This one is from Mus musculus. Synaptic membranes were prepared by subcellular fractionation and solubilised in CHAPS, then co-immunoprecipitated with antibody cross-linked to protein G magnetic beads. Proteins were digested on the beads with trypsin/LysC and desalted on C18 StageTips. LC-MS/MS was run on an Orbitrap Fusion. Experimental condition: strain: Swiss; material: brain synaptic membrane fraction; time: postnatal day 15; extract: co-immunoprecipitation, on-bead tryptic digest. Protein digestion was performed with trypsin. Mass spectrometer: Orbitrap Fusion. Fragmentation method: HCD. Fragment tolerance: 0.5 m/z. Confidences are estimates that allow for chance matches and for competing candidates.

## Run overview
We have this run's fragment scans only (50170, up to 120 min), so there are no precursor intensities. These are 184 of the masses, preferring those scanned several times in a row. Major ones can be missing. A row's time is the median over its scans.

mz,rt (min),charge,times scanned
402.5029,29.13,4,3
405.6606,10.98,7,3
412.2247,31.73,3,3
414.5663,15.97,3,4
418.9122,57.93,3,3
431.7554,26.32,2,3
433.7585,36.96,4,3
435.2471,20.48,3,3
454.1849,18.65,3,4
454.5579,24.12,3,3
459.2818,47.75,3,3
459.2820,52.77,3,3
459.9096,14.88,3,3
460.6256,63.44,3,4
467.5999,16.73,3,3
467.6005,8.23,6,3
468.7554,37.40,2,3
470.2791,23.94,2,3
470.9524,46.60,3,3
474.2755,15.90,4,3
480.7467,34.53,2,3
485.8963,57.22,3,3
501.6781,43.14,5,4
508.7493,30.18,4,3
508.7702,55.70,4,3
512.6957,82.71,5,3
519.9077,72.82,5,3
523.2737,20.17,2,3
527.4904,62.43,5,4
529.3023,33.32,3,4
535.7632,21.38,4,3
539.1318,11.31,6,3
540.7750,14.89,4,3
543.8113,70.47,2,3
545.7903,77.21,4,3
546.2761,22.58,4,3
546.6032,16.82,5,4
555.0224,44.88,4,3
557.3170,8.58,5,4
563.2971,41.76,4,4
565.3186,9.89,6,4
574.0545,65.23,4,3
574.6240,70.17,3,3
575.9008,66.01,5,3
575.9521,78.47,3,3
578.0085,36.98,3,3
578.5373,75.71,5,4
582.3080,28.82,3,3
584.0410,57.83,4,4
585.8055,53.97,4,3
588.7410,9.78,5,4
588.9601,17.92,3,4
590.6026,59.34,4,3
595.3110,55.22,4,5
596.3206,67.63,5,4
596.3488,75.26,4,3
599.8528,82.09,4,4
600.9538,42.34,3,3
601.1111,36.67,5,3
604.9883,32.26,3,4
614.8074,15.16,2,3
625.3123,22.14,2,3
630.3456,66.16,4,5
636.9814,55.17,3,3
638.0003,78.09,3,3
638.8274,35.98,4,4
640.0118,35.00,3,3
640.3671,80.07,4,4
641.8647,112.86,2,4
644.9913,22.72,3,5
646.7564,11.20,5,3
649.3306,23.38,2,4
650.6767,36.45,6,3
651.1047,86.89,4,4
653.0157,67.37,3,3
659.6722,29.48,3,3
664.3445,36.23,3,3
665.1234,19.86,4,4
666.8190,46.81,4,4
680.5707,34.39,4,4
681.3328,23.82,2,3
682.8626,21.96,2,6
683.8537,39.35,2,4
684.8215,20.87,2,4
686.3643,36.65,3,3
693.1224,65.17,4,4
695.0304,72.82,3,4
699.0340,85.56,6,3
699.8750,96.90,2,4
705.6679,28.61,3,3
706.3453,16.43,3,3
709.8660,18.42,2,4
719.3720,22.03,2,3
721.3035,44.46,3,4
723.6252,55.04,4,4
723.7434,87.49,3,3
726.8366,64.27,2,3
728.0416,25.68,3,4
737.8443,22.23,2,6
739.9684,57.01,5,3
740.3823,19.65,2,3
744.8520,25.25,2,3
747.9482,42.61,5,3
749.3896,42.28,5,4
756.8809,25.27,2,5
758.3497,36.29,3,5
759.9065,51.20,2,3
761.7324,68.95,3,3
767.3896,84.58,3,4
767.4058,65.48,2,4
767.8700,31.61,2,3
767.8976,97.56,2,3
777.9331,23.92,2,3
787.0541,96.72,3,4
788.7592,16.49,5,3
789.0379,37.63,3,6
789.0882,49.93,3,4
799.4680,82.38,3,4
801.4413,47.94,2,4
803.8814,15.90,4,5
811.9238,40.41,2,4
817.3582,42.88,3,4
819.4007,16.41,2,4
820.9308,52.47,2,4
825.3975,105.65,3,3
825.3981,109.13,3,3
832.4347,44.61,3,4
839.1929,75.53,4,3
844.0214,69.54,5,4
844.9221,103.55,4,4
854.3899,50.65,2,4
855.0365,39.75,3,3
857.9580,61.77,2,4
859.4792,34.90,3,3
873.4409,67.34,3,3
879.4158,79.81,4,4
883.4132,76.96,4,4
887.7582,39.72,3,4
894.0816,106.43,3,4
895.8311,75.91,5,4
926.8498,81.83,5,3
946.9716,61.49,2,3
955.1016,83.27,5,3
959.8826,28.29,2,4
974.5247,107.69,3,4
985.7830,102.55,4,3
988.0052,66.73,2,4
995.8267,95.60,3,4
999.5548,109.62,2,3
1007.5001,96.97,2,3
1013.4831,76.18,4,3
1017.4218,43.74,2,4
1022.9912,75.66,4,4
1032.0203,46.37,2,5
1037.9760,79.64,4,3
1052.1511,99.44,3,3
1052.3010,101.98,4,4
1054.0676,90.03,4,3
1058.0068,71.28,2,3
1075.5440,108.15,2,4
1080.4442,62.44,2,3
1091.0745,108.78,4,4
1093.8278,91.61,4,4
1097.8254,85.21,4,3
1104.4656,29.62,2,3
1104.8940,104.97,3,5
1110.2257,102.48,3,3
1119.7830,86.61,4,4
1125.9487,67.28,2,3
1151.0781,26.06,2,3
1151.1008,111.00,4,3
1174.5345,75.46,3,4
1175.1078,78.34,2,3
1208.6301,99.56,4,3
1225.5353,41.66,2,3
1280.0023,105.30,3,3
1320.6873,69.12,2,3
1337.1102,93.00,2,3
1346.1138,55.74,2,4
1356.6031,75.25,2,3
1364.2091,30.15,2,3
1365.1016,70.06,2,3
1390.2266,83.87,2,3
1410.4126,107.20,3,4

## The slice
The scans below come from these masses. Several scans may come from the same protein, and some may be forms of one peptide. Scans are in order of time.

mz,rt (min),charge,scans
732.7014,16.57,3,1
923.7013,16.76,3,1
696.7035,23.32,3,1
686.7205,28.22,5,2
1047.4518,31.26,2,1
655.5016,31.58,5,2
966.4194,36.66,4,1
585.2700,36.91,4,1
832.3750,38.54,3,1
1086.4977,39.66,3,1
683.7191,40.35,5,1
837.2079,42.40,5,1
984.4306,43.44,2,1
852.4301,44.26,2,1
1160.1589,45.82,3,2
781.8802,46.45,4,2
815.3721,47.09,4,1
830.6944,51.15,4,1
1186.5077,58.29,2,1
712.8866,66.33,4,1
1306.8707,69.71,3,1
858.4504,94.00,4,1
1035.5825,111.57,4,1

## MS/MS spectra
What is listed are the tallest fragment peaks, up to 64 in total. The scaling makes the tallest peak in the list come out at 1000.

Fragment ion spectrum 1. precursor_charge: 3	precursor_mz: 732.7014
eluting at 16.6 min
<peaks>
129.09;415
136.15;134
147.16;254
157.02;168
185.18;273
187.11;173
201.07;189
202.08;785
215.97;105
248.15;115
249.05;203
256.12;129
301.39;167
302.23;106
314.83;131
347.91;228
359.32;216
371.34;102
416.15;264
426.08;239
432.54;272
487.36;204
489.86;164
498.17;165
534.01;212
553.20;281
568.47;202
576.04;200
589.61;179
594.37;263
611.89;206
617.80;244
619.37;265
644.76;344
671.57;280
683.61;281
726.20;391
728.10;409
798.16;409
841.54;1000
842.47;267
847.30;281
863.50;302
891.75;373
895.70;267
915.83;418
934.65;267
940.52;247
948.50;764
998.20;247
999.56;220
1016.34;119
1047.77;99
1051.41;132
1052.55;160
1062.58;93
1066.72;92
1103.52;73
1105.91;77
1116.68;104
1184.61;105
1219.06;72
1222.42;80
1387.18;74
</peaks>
Peak annotations: y7 at 863.50, y7++ at 432.54, y8++ at 489.86, y10++ at 611.89, y12++ at 726.20, y14++ at 798.16, y15++ at 841.54, y16+++ at 594.37, y17++ at 948.50, y18++ at 998.20, b2 at 202.08, b4 at 416.15, y1-H2O at 157.02, b5-NH3 at 498.17
Hits:
1. SNVDVSSGVEDEDPKRPLPR 0.99
From: Membrane-associated phosphatidylinositol transfer protein 3 (Pitpnm3, Q3UHE1)

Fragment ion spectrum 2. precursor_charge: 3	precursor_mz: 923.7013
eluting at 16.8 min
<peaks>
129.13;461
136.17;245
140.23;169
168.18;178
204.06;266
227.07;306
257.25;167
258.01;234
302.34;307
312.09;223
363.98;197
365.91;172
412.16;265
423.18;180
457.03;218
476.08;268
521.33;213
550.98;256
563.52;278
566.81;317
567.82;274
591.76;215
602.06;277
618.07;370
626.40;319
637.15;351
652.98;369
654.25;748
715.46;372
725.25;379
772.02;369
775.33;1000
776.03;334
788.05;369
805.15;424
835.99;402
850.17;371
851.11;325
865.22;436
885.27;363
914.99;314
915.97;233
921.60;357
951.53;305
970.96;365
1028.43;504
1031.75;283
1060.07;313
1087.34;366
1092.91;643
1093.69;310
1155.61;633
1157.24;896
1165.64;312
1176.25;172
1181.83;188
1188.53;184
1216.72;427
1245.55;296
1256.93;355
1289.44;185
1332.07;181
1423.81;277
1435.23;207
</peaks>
Peak annotations: y13++ at 772.02, y15++ at 865.22, y17++ at 970.96, y19++ at 1092.91, y20++ at 1157.24, y22++ at 1256.93, b3 at 257.25, b5 at 457.03, b7 at 715.46, b10++ at 521.33, y2-H2O at 258.01, b2 or y1-H2O at 129.13
Hits:
1. GAQEAEENPDADREFDDESSEDGEK 0.90
From: Nuclear speckle splicing regulatory protein 1 (Nsrp1, Q5NCR9)

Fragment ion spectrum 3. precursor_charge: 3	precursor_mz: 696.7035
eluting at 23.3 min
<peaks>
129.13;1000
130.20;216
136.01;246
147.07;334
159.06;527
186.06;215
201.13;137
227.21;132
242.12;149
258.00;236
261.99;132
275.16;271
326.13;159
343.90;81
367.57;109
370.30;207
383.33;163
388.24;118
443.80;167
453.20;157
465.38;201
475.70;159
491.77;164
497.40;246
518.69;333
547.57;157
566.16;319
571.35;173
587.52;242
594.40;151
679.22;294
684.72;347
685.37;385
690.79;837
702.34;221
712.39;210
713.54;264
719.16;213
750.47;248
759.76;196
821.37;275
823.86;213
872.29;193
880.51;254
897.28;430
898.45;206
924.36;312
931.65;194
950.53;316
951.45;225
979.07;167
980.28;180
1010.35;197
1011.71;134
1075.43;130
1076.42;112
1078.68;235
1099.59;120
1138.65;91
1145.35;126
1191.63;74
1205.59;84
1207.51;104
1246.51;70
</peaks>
Peak annotations: y1 at 147.07, y2 at 275.16, y6 at 750.47, y7 at 821.37, y8 at 950.53, y9 at 1078.68, y10 at 1191.63, y12++ at 702.34, y14++ at 823.86, y16++ at 924.36, b2 at 242.12, b5 at 571.35, b6 at 685.37, b8 at 897.28, b10 at 1138.65, y1-H2O at 129.13, y5 or y10-H2O++ at 587.52, p-H2O+++ at 690.79, immonium Y at 136.01, b8 M+1 at 898.45, y8 M+1 at 951.45
Hits:
1. KLAEENPDLQEAYIAKQK 0.99
From: Ganglioside-induced differentiation-associated protein 1 (Gdap1, O88741)

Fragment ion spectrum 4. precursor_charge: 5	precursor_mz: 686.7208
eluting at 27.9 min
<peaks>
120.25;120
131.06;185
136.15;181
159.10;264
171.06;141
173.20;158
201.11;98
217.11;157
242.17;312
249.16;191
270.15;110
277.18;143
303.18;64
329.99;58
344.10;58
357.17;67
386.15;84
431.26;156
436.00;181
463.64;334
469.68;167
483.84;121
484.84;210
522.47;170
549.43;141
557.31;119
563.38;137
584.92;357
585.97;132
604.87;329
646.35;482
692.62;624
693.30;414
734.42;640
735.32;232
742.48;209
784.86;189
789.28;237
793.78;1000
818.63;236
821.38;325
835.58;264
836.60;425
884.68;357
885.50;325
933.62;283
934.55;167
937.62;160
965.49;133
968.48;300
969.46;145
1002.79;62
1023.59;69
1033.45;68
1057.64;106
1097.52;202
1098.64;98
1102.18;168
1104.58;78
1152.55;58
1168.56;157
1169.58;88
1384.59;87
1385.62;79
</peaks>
Peak annotations: y2 at 303.18, y4 at 563.38, y6 at 821.38, y7 at 968.48, y7++ at 484.84, y8 at 1097.52, y8++ at 549.43, y9 at 1168.56, y9++ at 584.92, y11 at 1384.59, y11++ at 693.30, y12++ at 742.48, y14++ at 836.60, y15++ at 884.68, y16++ at 933.62, y21+++ at 793.78, y28+++ at 1057.64, b2 at 159.10, b4 at 357.17, b7++ at 386.15, b11++ at 604.87, b14++ at 734.42, b15+++ at 522.47, b20++ at 1023.59, b3-H2O at 242.17, a2 at 131.06, immonium Y at 136.15, y7 M+1 at 969.46, y8 M+1 at 1098.64, y9 M+1 at 1169.58, y11 M+1 at 1385.62
Hits:
1. ASTPYNHHGSRDSGPPPSTVSEAEFEEIM[Oxidation]KR 0.99
From: Cleavage and polyadenylation specificity factor subunit 7 (Cpsf7, Q8BTV2)

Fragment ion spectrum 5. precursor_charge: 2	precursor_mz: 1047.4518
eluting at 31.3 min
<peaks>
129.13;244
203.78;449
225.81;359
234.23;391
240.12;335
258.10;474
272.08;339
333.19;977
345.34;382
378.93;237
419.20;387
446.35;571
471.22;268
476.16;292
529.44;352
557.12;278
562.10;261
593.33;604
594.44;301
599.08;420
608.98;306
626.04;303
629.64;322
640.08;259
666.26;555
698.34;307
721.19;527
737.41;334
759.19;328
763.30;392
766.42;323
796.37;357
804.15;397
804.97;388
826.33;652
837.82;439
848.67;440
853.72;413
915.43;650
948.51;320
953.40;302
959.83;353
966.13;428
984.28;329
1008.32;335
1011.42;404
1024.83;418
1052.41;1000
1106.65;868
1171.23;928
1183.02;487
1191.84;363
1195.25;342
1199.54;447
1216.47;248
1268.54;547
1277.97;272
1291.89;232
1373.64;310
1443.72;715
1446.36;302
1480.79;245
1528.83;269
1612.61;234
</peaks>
Peak annotations: y2 at 234.23, y3 at 333.19, y4 at 446.35, y5 at 593.33, y9 at 1052.41, y11 at 1268.54, y18++ at 953.40, b9 at 826.33, b14 at 1373.64, y1-H2O at 129.13, b3-H2O at 258.10, b8-H2O or y6 at 721.19, y5 M+1 at 594.44
Hits:
1. TSSSSSDSSSESEDQFLVSK 0.90
From: Coilin (Coil, Q5SU73)

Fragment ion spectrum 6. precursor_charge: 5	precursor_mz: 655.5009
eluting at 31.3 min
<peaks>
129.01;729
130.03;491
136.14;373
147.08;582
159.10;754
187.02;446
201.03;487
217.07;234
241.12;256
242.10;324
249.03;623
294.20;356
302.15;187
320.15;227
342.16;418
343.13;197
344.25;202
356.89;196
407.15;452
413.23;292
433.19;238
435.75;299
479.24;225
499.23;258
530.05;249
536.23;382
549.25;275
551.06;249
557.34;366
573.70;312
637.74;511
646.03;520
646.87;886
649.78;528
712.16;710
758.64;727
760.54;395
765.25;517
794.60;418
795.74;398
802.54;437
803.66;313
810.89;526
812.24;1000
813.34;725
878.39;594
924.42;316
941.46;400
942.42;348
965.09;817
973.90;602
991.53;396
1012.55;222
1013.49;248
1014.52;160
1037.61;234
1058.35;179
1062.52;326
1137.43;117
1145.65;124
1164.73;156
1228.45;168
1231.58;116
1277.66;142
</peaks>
Against scan 4, the neutral mass is about 156.10 Da lighter. Recurring here: that scan's b2 and b4. Shifted by that mass: scan 4's y2 to 147.08 (y1 here), y4 to 407.15 (y3 here), y7 to 812.24 (y6 here), y8 to 941.46 (y7 here), y9 to 1012.55 (y8 here).
Peak annotations: y1 at 147.08, y2 at 294.20, y3 at 407.15, y4 at 536.23, y6 at 812.24, y7 at 941.46, y8 at 1012.55, y10 at 1228.45, b2 at 159.10, b4 at 356.89, b19++ at 973.90, b19+++ at 649.78, b24++ at 1231.58, y1-H2O at 129.01, b3-H2O at 242.10, b21-H2O++ or b21-NH3++ at 1058.35, immonium Y at 136.14
Hits:
1. ASTPYNHHGSRDSGPPPSTVSEAEFEEIM[Oxidation]K 0.90
From: Cleavage and polyadenylation specificity factor subunit 7 (Cpsf7, Q8BTV2)

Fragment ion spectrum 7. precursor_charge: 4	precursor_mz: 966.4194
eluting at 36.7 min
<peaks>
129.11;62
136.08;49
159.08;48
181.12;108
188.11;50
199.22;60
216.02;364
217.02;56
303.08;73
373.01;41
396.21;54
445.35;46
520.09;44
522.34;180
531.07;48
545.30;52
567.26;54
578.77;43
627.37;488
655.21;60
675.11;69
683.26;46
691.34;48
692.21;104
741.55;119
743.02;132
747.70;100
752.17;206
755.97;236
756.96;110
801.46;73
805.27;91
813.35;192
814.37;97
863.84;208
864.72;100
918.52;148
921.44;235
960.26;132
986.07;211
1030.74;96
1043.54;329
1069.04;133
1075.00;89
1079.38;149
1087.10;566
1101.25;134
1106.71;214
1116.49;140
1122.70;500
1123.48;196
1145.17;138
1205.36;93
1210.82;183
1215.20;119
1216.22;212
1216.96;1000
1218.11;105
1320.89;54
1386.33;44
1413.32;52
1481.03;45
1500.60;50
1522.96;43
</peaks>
Peak annotations: y10 at 1043.54, y10++ at 522.34, y12++ at 627.37, y13++ at 692.21, y14++ at 755.97, y15++ at 813.35, y16++ at 863.84, y17++ at 921.44, y18++ at 986.07, y20++ at 1087.10, y21++ at 1122.70, y27++ at 1481.03, y33+++ at 1216.96, b2 at 216.02, b3 at 303.08, b5 at 545.30, b19++ at 1069.04, b2-NH3 at 199.22, a2 at 188.11, immonium Y at 136.08
Hits:
1. SQSELDDQHDYDSVASDEDTDQEPLPSAGATRNNR 0.90
From: ARF GTPase-activating protein GIT1 (Git1, Q68FF6)

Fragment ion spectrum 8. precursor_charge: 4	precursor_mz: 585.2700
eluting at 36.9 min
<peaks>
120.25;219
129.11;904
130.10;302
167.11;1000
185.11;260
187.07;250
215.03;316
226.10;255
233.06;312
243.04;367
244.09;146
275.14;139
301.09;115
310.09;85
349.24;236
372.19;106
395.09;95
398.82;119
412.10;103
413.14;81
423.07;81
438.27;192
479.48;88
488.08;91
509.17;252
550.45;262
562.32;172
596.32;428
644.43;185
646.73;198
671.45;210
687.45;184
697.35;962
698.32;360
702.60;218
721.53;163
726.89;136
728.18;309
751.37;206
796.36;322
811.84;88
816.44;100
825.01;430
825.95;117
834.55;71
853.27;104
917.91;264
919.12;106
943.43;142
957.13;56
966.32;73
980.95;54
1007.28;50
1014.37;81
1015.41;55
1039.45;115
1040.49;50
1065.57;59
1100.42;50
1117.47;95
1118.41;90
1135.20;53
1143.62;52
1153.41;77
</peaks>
Peak annotations: y2 at 275.14, y3 at 438.27, y4 at 509.17, y5 at 596.32, y6 at 697.35, y6++ at 349.24, y7 at 796.36, y7++ at 398.82, y8 at 943.43, y10 at 1143.62, y13++ at 751.37, y14++ at 825.01, y14+++ at 550.45, y16++ at 917.91, y18++ at 1039.45, y1-H2O at 129.11, b2-H2O at 243.04, a2 at 233.06
Hits:
1. EMENGEFDDKEAFVTSAYKK 0.99
From: Nuclear speckle splicing regulatory protein 1 (Nsrp1, Q5NCR9)

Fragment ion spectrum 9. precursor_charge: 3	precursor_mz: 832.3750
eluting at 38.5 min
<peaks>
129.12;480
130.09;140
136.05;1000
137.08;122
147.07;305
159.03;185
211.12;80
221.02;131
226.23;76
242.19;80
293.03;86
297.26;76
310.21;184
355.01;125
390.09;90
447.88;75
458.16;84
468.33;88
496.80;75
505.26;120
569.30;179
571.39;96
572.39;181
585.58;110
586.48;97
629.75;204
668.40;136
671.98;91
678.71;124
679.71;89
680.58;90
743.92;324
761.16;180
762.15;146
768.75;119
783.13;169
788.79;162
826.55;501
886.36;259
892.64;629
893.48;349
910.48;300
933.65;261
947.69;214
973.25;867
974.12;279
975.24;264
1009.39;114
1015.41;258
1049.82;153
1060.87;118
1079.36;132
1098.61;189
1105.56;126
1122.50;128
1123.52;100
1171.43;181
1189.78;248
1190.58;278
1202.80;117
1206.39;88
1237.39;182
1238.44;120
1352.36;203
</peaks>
Peak annotations: y1 at 147.07, y2 at 310.21, y5 at 569.30, y8 at 886.36, y9 at 1015.41, y10++ at 572.39, y11++ at 629.75, y19++ at 1105.56, b9 at 1122.50, b10 at 1237.39, b11 at 1352.36, y1-H2O at 129.12, y2-NH3 at 293.03, y6 or b11-NH3++ at 668.40, y13++ or a6 at 761.16, p-H2O+++ at 826.55, immonium Y at 136.05, b9 M+1 at 1123.52, b10 M+1 at 1238.44
Hits:
1. EREMENGEFDDKEAFVTSAYK 0.99
From: Nuclear speckle splicing regulatory protein 1 (Nsrp1, Q5NCR9)

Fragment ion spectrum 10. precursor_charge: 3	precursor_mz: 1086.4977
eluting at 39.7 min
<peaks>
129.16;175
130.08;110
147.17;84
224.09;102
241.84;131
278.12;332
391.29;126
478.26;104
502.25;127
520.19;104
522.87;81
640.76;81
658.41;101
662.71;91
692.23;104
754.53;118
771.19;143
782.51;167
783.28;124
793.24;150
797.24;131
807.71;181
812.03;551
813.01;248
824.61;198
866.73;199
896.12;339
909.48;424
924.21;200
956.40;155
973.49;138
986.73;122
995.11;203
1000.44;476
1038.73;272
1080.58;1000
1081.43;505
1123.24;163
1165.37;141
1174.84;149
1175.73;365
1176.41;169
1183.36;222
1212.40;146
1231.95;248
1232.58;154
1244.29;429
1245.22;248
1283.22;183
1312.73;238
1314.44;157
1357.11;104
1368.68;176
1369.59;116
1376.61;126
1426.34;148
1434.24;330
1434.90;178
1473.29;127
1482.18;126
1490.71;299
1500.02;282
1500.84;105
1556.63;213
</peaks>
Against scan 6, this peptide measures about 16.00 Da lighter. Recurring here: scan 6's b24++ and y1. Moved by the same mass: that scan's y2 to 278.12, y3 to 391.29, y10 to 1212.40.
Peak annotations: y1 at 147.17, y2 at 278.12, y3 at 391.29, y10 at 1212.40, y16++ at 896.12, y22++ at 1175.73, y23++ at 1244.29, y24++ at 1312.73, y27++ at 1500.02, y27+++ at 1000.44, b7 at 771.19, b24++ at 1231.95, b27++ at 1434.24, b29++ at 1556.63, y1-H2O at 129.16, b5-H2O or y4-H2O at 502.25, y4 or b5 at 520.19, b28++ or y27-H2O++ at 1490.71, p-H2O+++ at 1080.58
Hits:
1. ASTPYNHHGSRDSGPPPSTVSEAEFEEIMK 0.99
From: Cleavage and polyadenylation specificity factor subunit 7 (Cpsf7, Q8BTV2)

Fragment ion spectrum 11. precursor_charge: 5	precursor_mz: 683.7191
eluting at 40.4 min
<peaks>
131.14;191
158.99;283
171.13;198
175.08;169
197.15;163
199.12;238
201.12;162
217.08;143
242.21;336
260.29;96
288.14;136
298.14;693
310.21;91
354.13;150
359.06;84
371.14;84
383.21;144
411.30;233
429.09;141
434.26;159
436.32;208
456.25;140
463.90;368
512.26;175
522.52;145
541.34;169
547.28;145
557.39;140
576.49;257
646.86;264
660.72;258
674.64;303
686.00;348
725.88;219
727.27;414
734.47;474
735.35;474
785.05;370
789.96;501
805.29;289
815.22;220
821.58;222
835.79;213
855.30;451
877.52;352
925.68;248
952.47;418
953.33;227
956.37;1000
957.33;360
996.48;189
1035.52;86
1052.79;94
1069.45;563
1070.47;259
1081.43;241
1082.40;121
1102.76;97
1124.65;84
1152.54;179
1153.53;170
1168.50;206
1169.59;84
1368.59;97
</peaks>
Peak annotations: y1 at 175.08, y3 at 434.26, y4 at 547.28, y6 at 805.29, y7 at 952.47, y8 at 1081.43, y8++ at 541.34, y9 at 1152.54, y11 at 1368.59, y12++ at 734.47, y13++ at 785.05, y16++ at 925.68, y28+++ at 1052.79, b2 at 158.99, y7 M+1 at 953.33, y8 M+1 at 1082.40
Hits:
1. ASTPYN[Deamidated]HHGSRDSGPPPSTVSEAEFEEIMKR 0.20
2. ASTPYNHHGSR[Deamidated]DSGPPPSTVSEAEFEEIMKR 0.10
The peaks do not settle the modification site.
From: Cleavage and polyadenylation specificity factor subunit 7 (Cpsf7, Q8BTV2), if the peptide is right

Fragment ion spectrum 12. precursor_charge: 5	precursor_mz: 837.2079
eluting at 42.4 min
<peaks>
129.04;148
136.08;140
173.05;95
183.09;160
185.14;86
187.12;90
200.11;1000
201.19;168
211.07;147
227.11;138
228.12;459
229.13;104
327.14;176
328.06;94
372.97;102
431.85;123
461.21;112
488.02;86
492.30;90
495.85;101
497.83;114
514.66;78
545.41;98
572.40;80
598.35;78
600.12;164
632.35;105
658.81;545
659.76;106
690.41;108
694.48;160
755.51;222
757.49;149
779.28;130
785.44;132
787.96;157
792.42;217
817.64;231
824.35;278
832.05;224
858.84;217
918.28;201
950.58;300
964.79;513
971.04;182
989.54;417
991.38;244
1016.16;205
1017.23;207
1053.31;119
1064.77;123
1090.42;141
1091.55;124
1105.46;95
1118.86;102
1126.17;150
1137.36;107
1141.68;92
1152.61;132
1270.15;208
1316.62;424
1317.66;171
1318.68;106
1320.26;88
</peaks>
Peak annotations: y4 at 545.41, y5 at 632.35, y7++ at 431.85, y8 at 991.38, y9 at 1090.42, y11 at 1316.62, y11++ at 658.81, y12++ at 694.48, y22+++ at 832.05, b2 at 228.12, b3 at 327.14, y1-H2O at 129.04, b2-NH3 at 211.07, a2 at 200.11, y9 M+1 at 1091.55, y11 M+1 at 1317.66
Hits:
1. NLVGETNEETSM[Oxidation]RNPDRPTHLSLVSAPEVEDDSLERK isolated at M+1 0.85
From: ATP-dependent RNA helicase DHX8 (Dhx8, A2A4P0)

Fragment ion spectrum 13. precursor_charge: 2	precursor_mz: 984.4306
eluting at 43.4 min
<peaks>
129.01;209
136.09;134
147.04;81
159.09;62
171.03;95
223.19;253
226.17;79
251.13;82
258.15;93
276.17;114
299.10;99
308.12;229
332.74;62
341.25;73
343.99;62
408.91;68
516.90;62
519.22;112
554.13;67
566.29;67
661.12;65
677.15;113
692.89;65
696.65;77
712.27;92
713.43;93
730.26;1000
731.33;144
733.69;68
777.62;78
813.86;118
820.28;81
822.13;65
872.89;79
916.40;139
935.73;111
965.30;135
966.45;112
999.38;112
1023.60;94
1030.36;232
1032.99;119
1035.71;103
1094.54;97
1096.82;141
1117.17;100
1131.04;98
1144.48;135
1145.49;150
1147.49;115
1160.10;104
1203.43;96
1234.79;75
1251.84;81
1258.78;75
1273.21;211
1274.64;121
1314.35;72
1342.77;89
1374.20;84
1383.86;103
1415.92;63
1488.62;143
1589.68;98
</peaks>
Peak annotations: y1 at 147.04, y2 at 276.17, y4 at 519.22, y6 at 730.26, y7 at 916.40, y9 at 1030.36, y10 at 1144.48, y13 at 1488.62, y14 at 1589.68, b2 at 251.13, b3 at 308.12, y1-H2O at 129.01, y2-H2O at 258.15, y6-H2O at 712.27, b7-H2O at 677.15, a2 at 223.19, immonium Y at 136.09, immonium W at 159.09, y6 M+1 at 731.33
Hits:
1. SYGATSQENGGWPNGWEK 0.99
From: Vesicular glutamate transporter 2 (Slc17a6, Q8BLE7)

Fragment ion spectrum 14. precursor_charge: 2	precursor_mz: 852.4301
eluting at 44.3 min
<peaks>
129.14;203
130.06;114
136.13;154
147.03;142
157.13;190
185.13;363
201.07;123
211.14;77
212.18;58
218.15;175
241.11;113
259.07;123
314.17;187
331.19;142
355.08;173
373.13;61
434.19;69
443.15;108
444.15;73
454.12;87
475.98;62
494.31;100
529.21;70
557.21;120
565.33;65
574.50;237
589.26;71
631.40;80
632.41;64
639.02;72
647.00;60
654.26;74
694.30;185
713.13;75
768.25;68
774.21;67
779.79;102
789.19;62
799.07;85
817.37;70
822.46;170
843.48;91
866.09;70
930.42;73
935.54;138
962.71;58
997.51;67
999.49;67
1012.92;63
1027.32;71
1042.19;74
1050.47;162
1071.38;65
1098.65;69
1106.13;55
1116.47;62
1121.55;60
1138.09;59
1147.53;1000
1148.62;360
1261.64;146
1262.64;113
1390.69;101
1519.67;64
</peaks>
Compared with scan 3, the neutral mass is about 384.24 Da lighter. Recurring here: that scan's y1. Shifted by that mass, divided by the ion's charge: scan 3's y9 to 694.30 (y6 here), y14++ to 631.40 (y11++ here).
Peak annotations: y1 at 147.03, y2 at 218.15, y3 at 331.19, y4 at 494.31, y5 at 565.33, y6 at 694.30, y7 at 822.46, y8 at 935.54, y9 at 1050.47, y10 at 1147.53, y10++ at 574.50, y11 at 1261.64, y11++ at 631.40, y12 at 1390.69, y13 at 1519.67, b2 at 185.13, b3 at 314.17, b4 at 443.15, b5 at 557.21, b6 at 654.26, y1-H2O at 129.14, y2-NH3 at 201.07, b10-H2O at 1121.55, a2 at 157.13, a5 at 529.21, p-H2O++ at 843.48, immonium Y at 136.13, y10 M+1 at 1148.62, y11 M+1 at 1262.64
Hits:
1. LAEENPDLQEAYIAK 0.99
From: Ganglioside-induced differentiation-associated protein 1 (Gdap1, O88741)

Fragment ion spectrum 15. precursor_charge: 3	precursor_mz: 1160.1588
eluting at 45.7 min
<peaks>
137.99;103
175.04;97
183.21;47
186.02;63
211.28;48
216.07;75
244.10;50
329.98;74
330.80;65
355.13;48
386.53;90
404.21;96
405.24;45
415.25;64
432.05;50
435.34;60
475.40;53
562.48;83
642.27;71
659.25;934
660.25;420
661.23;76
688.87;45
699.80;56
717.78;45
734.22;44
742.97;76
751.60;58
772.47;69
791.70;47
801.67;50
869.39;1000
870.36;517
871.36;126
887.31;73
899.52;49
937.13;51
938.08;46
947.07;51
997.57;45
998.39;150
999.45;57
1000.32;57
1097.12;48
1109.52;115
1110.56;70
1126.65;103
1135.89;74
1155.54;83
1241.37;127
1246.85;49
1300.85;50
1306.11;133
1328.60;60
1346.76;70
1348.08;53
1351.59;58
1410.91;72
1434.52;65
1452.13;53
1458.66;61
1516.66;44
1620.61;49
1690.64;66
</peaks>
Compared with scan 7, the neutral mass is about 384.19 Da lighter. Shared peaks include that scan's b2. Shifted by that mass, divided by the ion's charge: that scan's y10 to 659.25 (y7 here), y12++ to 435.34 (y9++ here).
Peak annotations: y1 at 175.04, y4 at 404.21, y5 at 475.40, y6 at 562.48, y7 at 659.25, y8 at 772.47, y8++ at 386.53, y9 at 869.39, y9++ at 435.34, y10 at 998.39, y11 at 1126.65, b2 at 216.07, b4 at 432.05, b10 at 1155.54, b15 at 1690.64, b17++ at 947.07, y11-NH3 at 1109.52, b4-NH3 at 415.25, b22++ or y12 at 1241.37, y9 M+1 at 870.36, y10 M+1 at 999.45, y11-NH3 M+1 at 1110.56
Hits:
1. SQSELDDQHDYDSVASDEDTDQEPLPSAGATR 0.99
From: ARF GTPase-activating protein GIT1 (Git1, Q68FF6)

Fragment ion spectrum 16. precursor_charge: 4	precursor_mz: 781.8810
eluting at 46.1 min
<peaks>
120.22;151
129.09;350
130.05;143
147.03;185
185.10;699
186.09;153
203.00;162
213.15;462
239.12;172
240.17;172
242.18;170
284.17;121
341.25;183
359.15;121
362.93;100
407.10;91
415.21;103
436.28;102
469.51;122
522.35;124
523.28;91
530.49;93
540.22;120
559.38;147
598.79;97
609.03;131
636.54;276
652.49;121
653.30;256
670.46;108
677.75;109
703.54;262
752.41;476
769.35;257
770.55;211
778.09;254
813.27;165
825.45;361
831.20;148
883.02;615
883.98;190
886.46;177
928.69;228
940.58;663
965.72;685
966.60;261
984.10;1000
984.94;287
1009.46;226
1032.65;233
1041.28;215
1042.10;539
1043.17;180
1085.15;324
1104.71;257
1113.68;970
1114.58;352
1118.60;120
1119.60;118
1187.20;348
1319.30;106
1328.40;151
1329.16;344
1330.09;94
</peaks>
Peak annotations: y1 at 147.03, y10 at 1118.60, y13++ at 703.54, y15++ at 825.45, y16++ at 883.02, y17++ at 940.58, y18++ at 984.10, y19++ at 1041.28, y20++ at 1085.15, y21++ at 1113.68, y22++ at 1187.20, y25++ at 1328.40, y28+++ at 1009.46, b2 at 213.15, b3 at 341.25, b6 at 653.30, b7 at 752.41, b10++ at 522.35, y1-H2O at 129.09, y19-H2O++ at 1032.65, a2 at 185.10, immonium F at 120.22
Hits:
1. VLQKPSVFGSDSDDDETSVSESLQREAAK 0.99
From: Nuclear speckle splicing regulatory protein 1 (Nsrp1, Q5NCR9)

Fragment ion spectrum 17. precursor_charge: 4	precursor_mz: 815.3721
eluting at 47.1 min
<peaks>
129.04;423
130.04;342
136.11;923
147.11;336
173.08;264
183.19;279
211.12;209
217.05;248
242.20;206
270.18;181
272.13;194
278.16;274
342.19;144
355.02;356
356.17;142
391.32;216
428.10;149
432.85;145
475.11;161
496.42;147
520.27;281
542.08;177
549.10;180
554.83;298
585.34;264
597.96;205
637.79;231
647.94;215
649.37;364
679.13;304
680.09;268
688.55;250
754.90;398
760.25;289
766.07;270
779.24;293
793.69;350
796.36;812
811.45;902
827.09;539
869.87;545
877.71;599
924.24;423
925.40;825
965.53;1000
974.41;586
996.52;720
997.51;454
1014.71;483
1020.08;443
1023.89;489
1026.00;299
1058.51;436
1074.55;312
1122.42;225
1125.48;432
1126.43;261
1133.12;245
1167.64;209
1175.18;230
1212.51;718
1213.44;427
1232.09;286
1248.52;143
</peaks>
Relative to scan 10, this peptide measures about 0.99 Da heavier. Shared peaks include that scan's b24++, y1, y2, y3 and y10.
Peak annotations: y1 at 147.11, y2 at 278.16, y3 at 391.32, y4 at 520.27, y5 at 649.37, y6 at 796.36, y7 at 925.40, y8 at 996.52, y9 at 1125.48, y10 at 1212.51, b19++ at 974.41, b20++ at 1023.89, b23++ at 1167.64, b24++ at 1232.09, y1-H2O at 129.04, b19-H2O++ at 965.53, b21-H2O++ at 1058.51, b18++ or y17++ at 924.24, immonium Y at 136.11, y8 M+1 at 997.51, y9 M+1 at 1126.43, y10 M+1 at 1213.44
Hits:
1. ASTPYN[Deamidated]HHGSRDSGPPPSTVSEAEFEEIMK 0.55
2. ASTPYNHHGSR[Deamidated]DSGPPPSTVSEAEFEEIMK 0.15
The peaks do not settle the modification site.
From: Cleavage and polyadenylation specificity factor subunit 7 (Cpsf7, Q8BTV2), if the peptide is right

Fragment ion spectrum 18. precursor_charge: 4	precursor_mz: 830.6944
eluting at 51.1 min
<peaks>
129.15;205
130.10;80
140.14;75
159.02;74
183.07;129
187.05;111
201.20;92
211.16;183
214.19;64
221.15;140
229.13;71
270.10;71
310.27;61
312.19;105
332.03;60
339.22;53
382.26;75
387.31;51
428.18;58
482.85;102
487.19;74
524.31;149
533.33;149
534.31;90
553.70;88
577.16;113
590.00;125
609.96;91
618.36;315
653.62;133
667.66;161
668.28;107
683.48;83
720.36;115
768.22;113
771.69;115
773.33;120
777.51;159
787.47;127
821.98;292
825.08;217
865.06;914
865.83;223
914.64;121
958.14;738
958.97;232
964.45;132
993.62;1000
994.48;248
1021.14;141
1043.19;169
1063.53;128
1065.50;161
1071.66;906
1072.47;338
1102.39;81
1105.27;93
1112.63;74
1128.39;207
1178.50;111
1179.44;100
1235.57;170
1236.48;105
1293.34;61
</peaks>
Peak annotations: y15++ at 865.06, y15+++ at 577.16, y16++ at 914.64, y17++ at 958.14, y18++ at 993.62, y19++ at 1043.19, y20++ at 1071.66, y21++ at 1128.39, b2 at 214.19, b4 at 382.26, b7 at 720.36, b9 at 964.45, b9++ at 482.85, b10 at 1065.50, b10++ at 533.33, b11 at 1178.50, b12 at 1235.57, b12++ at 618.36, y1-H2O at 129.15, b16-H2O++ at 787.47, b11++ or y5 at 590.00, immonium W at 159.02, b11 M+1 at 1179.44, b12 M+1 at 1236.48
Hits:
1. GRPAPLQDETLGVASVPSQWRSVQGIRGETK 0.90
From: Cytoplasmic dynein 2 intermediate chain 2 (Dync2i2, Q5U4F6)

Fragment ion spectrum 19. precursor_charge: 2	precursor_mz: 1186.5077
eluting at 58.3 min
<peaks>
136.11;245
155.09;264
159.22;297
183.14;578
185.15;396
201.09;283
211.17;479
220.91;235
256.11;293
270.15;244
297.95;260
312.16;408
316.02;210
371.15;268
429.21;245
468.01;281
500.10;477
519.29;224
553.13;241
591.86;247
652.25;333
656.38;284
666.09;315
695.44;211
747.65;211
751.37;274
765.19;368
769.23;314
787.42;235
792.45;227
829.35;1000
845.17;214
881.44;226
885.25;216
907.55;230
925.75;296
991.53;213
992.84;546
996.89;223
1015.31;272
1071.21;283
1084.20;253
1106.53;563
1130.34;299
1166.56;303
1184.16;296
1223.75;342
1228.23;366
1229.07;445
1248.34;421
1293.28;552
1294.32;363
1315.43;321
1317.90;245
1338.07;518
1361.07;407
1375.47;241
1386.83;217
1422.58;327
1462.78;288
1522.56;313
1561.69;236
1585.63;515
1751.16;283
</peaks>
Peak annotations: y5 at 666.09, y6 at 829.35, y8 at 1015.31, y9 at 1130.34, y11 at 1422.58, y12 at 1585.63, b2 at 185.15, b3 at 256.11, b5 at 500.10, b8 at 787.42, immonium Y at 136.11
Hits:
1. ALAEDSTVYEYDSVYDEM[Oxidation]QK 0.99
From: Nuclear speckle splicing regulatory protein 1 (Nsrp1, Q5NCR9)

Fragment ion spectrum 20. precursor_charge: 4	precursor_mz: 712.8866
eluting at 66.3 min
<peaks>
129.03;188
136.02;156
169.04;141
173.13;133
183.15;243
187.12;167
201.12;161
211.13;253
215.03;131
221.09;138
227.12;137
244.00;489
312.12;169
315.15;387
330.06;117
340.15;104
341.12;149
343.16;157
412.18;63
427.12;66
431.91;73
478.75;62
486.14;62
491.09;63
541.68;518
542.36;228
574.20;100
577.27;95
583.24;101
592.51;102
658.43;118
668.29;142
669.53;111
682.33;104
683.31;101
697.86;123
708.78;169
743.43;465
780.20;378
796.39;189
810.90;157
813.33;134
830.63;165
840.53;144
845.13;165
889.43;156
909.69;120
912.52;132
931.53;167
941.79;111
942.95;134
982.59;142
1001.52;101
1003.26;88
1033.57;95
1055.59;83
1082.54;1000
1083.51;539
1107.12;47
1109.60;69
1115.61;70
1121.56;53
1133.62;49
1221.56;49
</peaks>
Peak annotations: -
Hits: unidentified

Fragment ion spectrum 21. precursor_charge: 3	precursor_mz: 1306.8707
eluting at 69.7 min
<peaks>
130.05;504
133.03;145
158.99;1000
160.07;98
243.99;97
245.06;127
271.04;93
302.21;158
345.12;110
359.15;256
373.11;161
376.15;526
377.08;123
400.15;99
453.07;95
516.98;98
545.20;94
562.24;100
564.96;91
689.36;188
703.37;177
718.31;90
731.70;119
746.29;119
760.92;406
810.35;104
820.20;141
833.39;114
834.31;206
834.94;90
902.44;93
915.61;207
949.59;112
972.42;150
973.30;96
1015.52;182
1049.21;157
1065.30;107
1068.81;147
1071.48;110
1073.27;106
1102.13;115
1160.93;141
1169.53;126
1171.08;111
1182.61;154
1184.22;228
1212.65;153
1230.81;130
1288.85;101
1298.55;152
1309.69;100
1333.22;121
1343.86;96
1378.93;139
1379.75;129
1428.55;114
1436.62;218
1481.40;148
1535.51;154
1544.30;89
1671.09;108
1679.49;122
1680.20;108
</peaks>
Peak annotations: y1 at 133.03, y3 at 376.15, y4 at 562.24, y7 at 833.39, b4++ at 130.05, b6 at 453.07, b10 at 810.35, b13 at 1071.48, b14++ at 564.96, b17++ at 703.37, b20++ at 834.31, b21++ at 915.61, b22++ at 972.42, b24++ at 1073.27, b25++ at 1102.13, b30++ at 1378.93, b36++ at 1679.49, y3-NH3 at 359.15, y4-NH3 at 545.20, immonium W at 158.99, y3 M+1 at 377.08
Hits:
1. SGGGGHGGSRGFGGGGYGGFYNSDGYGGNYNSQGVDWWGN 0.90
From: ATP-dependent RNA helicase DDX3X (Ddx3x, Q62167)

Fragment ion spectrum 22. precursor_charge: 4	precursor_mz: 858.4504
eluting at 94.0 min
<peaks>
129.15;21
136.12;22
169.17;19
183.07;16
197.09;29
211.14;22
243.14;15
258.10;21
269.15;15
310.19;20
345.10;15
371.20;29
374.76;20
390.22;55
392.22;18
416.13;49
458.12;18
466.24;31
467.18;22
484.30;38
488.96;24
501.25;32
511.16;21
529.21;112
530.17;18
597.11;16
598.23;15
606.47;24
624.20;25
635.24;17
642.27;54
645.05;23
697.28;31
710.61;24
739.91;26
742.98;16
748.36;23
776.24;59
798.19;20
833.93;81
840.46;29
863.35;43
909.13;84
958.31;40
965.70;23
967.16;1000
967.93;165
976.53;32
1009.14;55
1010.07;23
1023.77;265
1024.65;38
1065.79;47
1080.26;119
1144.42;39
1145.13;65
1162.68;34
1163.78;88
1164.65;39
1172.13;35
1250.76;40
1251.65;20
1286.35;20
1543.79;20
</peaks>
Peak annotations: y4 at 392.22, y7 at 748.36, y7++ at 374.76, y8 at 863.35, y9 at 976.53, y9++ at 488.96, y15++ at 840.46, y16++ at 909.13, y16+++ at 606.47, y17++ at 965.70, y18++ at 1009.14, y19++ at 1065.79, y21++ at 1163.78, y21+++ at 776.24, y23++ at 1250.76, y24++ at 1286.35, b2 at 197.09, b3 at 310.19, b7 at 697.28, y1-H2O at 129.15, b22-H2O++ at 1162.68, immonium Y at 136.12
Hits:
1. VPLGSENYASSPVISIHFLQDSLIDLKDSSAK 0.99
From: THO complex 2 (Thoc2, Q8C690)

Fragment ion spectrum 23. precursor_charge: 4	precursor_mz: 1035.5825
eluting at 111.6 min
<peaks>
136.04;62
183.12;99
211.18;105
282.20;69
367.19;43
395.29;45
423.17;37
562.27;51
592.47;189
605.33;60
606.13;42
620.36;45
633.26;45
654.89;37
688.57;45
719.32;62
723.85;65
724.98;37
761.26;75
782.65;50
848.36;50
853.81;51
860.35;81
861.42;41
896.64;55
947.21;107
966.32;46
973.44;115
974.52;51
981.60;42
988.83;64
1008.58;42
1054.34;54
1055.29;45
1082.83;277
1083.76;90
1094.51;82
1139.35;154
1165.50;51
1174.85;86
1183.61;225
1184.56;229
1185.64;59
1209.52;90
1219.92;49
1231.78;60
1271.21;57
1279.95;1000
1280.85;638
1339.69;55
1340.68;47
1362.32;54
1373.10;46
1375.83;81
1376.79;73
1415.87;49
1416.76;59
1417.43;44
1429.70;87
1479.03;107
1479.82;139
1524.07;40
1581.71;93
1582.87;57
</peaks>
Peak annotations: y5 at 562.27, y6 at 633.26, y7 at 761.26, y8 at 860.35, y9 at 973.44, y11 at 1183.61, y11++ at 592.47, y13 at 1339.69, y21++ at 1082.83, y22++ at 1139.35, y23++ at 1174.85, y25++ at 1279.95, y28++ at 1416.76, b6 at 620.36, b7 at 719.32, b8 at 848.36, b10 at 1094.51, b11 at 1209.52, b11++ at 605.33, b12++ at 654.89, b15 at 1581.71, b28++ at 1429.70, b29++ at 1479.03, y18++ or b28-H2O+++ at 947.21, immonium Y at 136.04, y8 M+1 at 861.42, y9 M+1 at 974.52, y13 M+1 at 1340.68, b15 M+1 at 1582.87
Hits:
1. SKGIAYVEFVDVSSVPLAIGLTGQRVLGVPIIVQASQAEK 0.99
From: RNA-binding protein 39 (Rbm39, Q8VH51)

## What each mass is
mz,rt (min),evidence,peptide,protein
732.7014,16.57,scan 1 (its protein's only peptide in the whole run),SNVDVSSGVEDEDPKRPLPR,Pitpnm3 (rests on one peptide)
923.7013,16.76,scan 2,GAQEAEENPDADREFDDESSEDGEK,Nsrp1
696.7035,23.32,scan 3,KLAEENPDLQEAYIAKQK,Gdap1
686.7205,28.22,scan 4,ASTPYNHHGSRDSGPPPSTVSEAEFEEIM[Oxidation]KR,Cpsf7
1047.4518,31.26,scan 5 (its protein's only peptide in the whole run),TSSSSSDSSSESEDQFLVSK,Coil (rests on one peptide)
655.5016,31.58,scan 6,ASTPYNHHGSRDSGPPPSTVSEAEFEEIM[Oxidation]K,Cpsf7
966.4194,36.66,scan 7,SQSELDDQHDYDSVASDEDTDQEPLPSAGATRNNR,Git1
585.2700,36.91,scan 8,EMENGEFDDKEAFVTSAYKK,Nsrp1
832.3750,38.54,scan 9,EREMENGEFDDKEAFVTSAYK,Nsrp1
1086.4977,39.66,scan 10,ASTPYNHHGSRDSGPPPSTVSEAEFEEIMK,Cpsf7
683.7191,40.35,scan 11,ASTPYN[Deamidated]HHGSRDSGPPPSTVSEAEFEEIMKR (only a guess),"Cpsf7, if the peptide is right"
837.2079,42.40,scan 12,NLVGETNEETSM[Oxidation]RNPDRPTHLSLVSAPEVEDDSLERK isolated at M+1,Dhx8
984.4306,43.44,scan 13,SYGATSQENGGWPNGWEK,Slc17a6
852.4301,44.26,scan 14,LAEENPDLQEAYIAK,Gdap1
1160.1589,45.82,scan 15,SQSELDDQHDYDSVASDEDTDQEPLPSAGATR,Git1
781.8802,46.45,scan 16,VLQKPSVFGSDSDDDETSVSESLQREAAK,Nsrp1
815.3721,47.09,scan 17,ASTPYN[Deamidated]HHGSRDSGPPPSTVSEAEFEEIMK (uncertain),"Cpsf7, if the peptide is right"
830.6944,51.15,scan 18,GRPAPLQDETLGVASVPSQWRSVQGIRGETK,Dync2i2
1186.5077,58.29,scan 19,ALAEDSTVYEYDSVYDEM[Oxidation]QK,Nsrp1
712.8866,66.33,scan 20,unassigned,-
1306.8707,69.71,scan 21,SGGGGHGGSRGFGGGGYGGFYNSDGYGGNYNSQGVDWWGN,Ddx3x
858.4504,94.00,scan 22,VPLGSENYASSPVISIHFLQDSLIDLKDSSAK,Thoc2
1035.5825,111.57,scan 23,SKGIAYVEFVDVSSVPLAIGLTGQRVLGVPIIVQASQAEK,Rbm39

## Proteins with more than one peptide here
- Scans 2, 8, 9, 16 and 19: 5 peptides of Nuclear speckle splicing regulatory protein 1 (Nsrp1, Q5NCR9). These scans cover residues 22-50, 64-83, 128-149 and 236-260 of its 542 residues.
- Scans 3 and 14: 2 peptides of Ganglioside-induced differentiation-associated protein 1 (Gdap1, O88741). These scans cover residues 173-190 of its 358 residues.
- Scans 4, 6 and 10: 2 peptides of Cleavage and polyadenylation specificity factor subunit 7 (Cpsf7, Q8BTV2). These scans cover residues 313-343 of its 471 residues. Scans 11 and 17 may belong here too.
- Scans 7 and 15: 2 peptides of ARF GTPase-activating protein GIT1 (Git1, Q68FF6). These scans cover residues 382-416 of its 770 residues.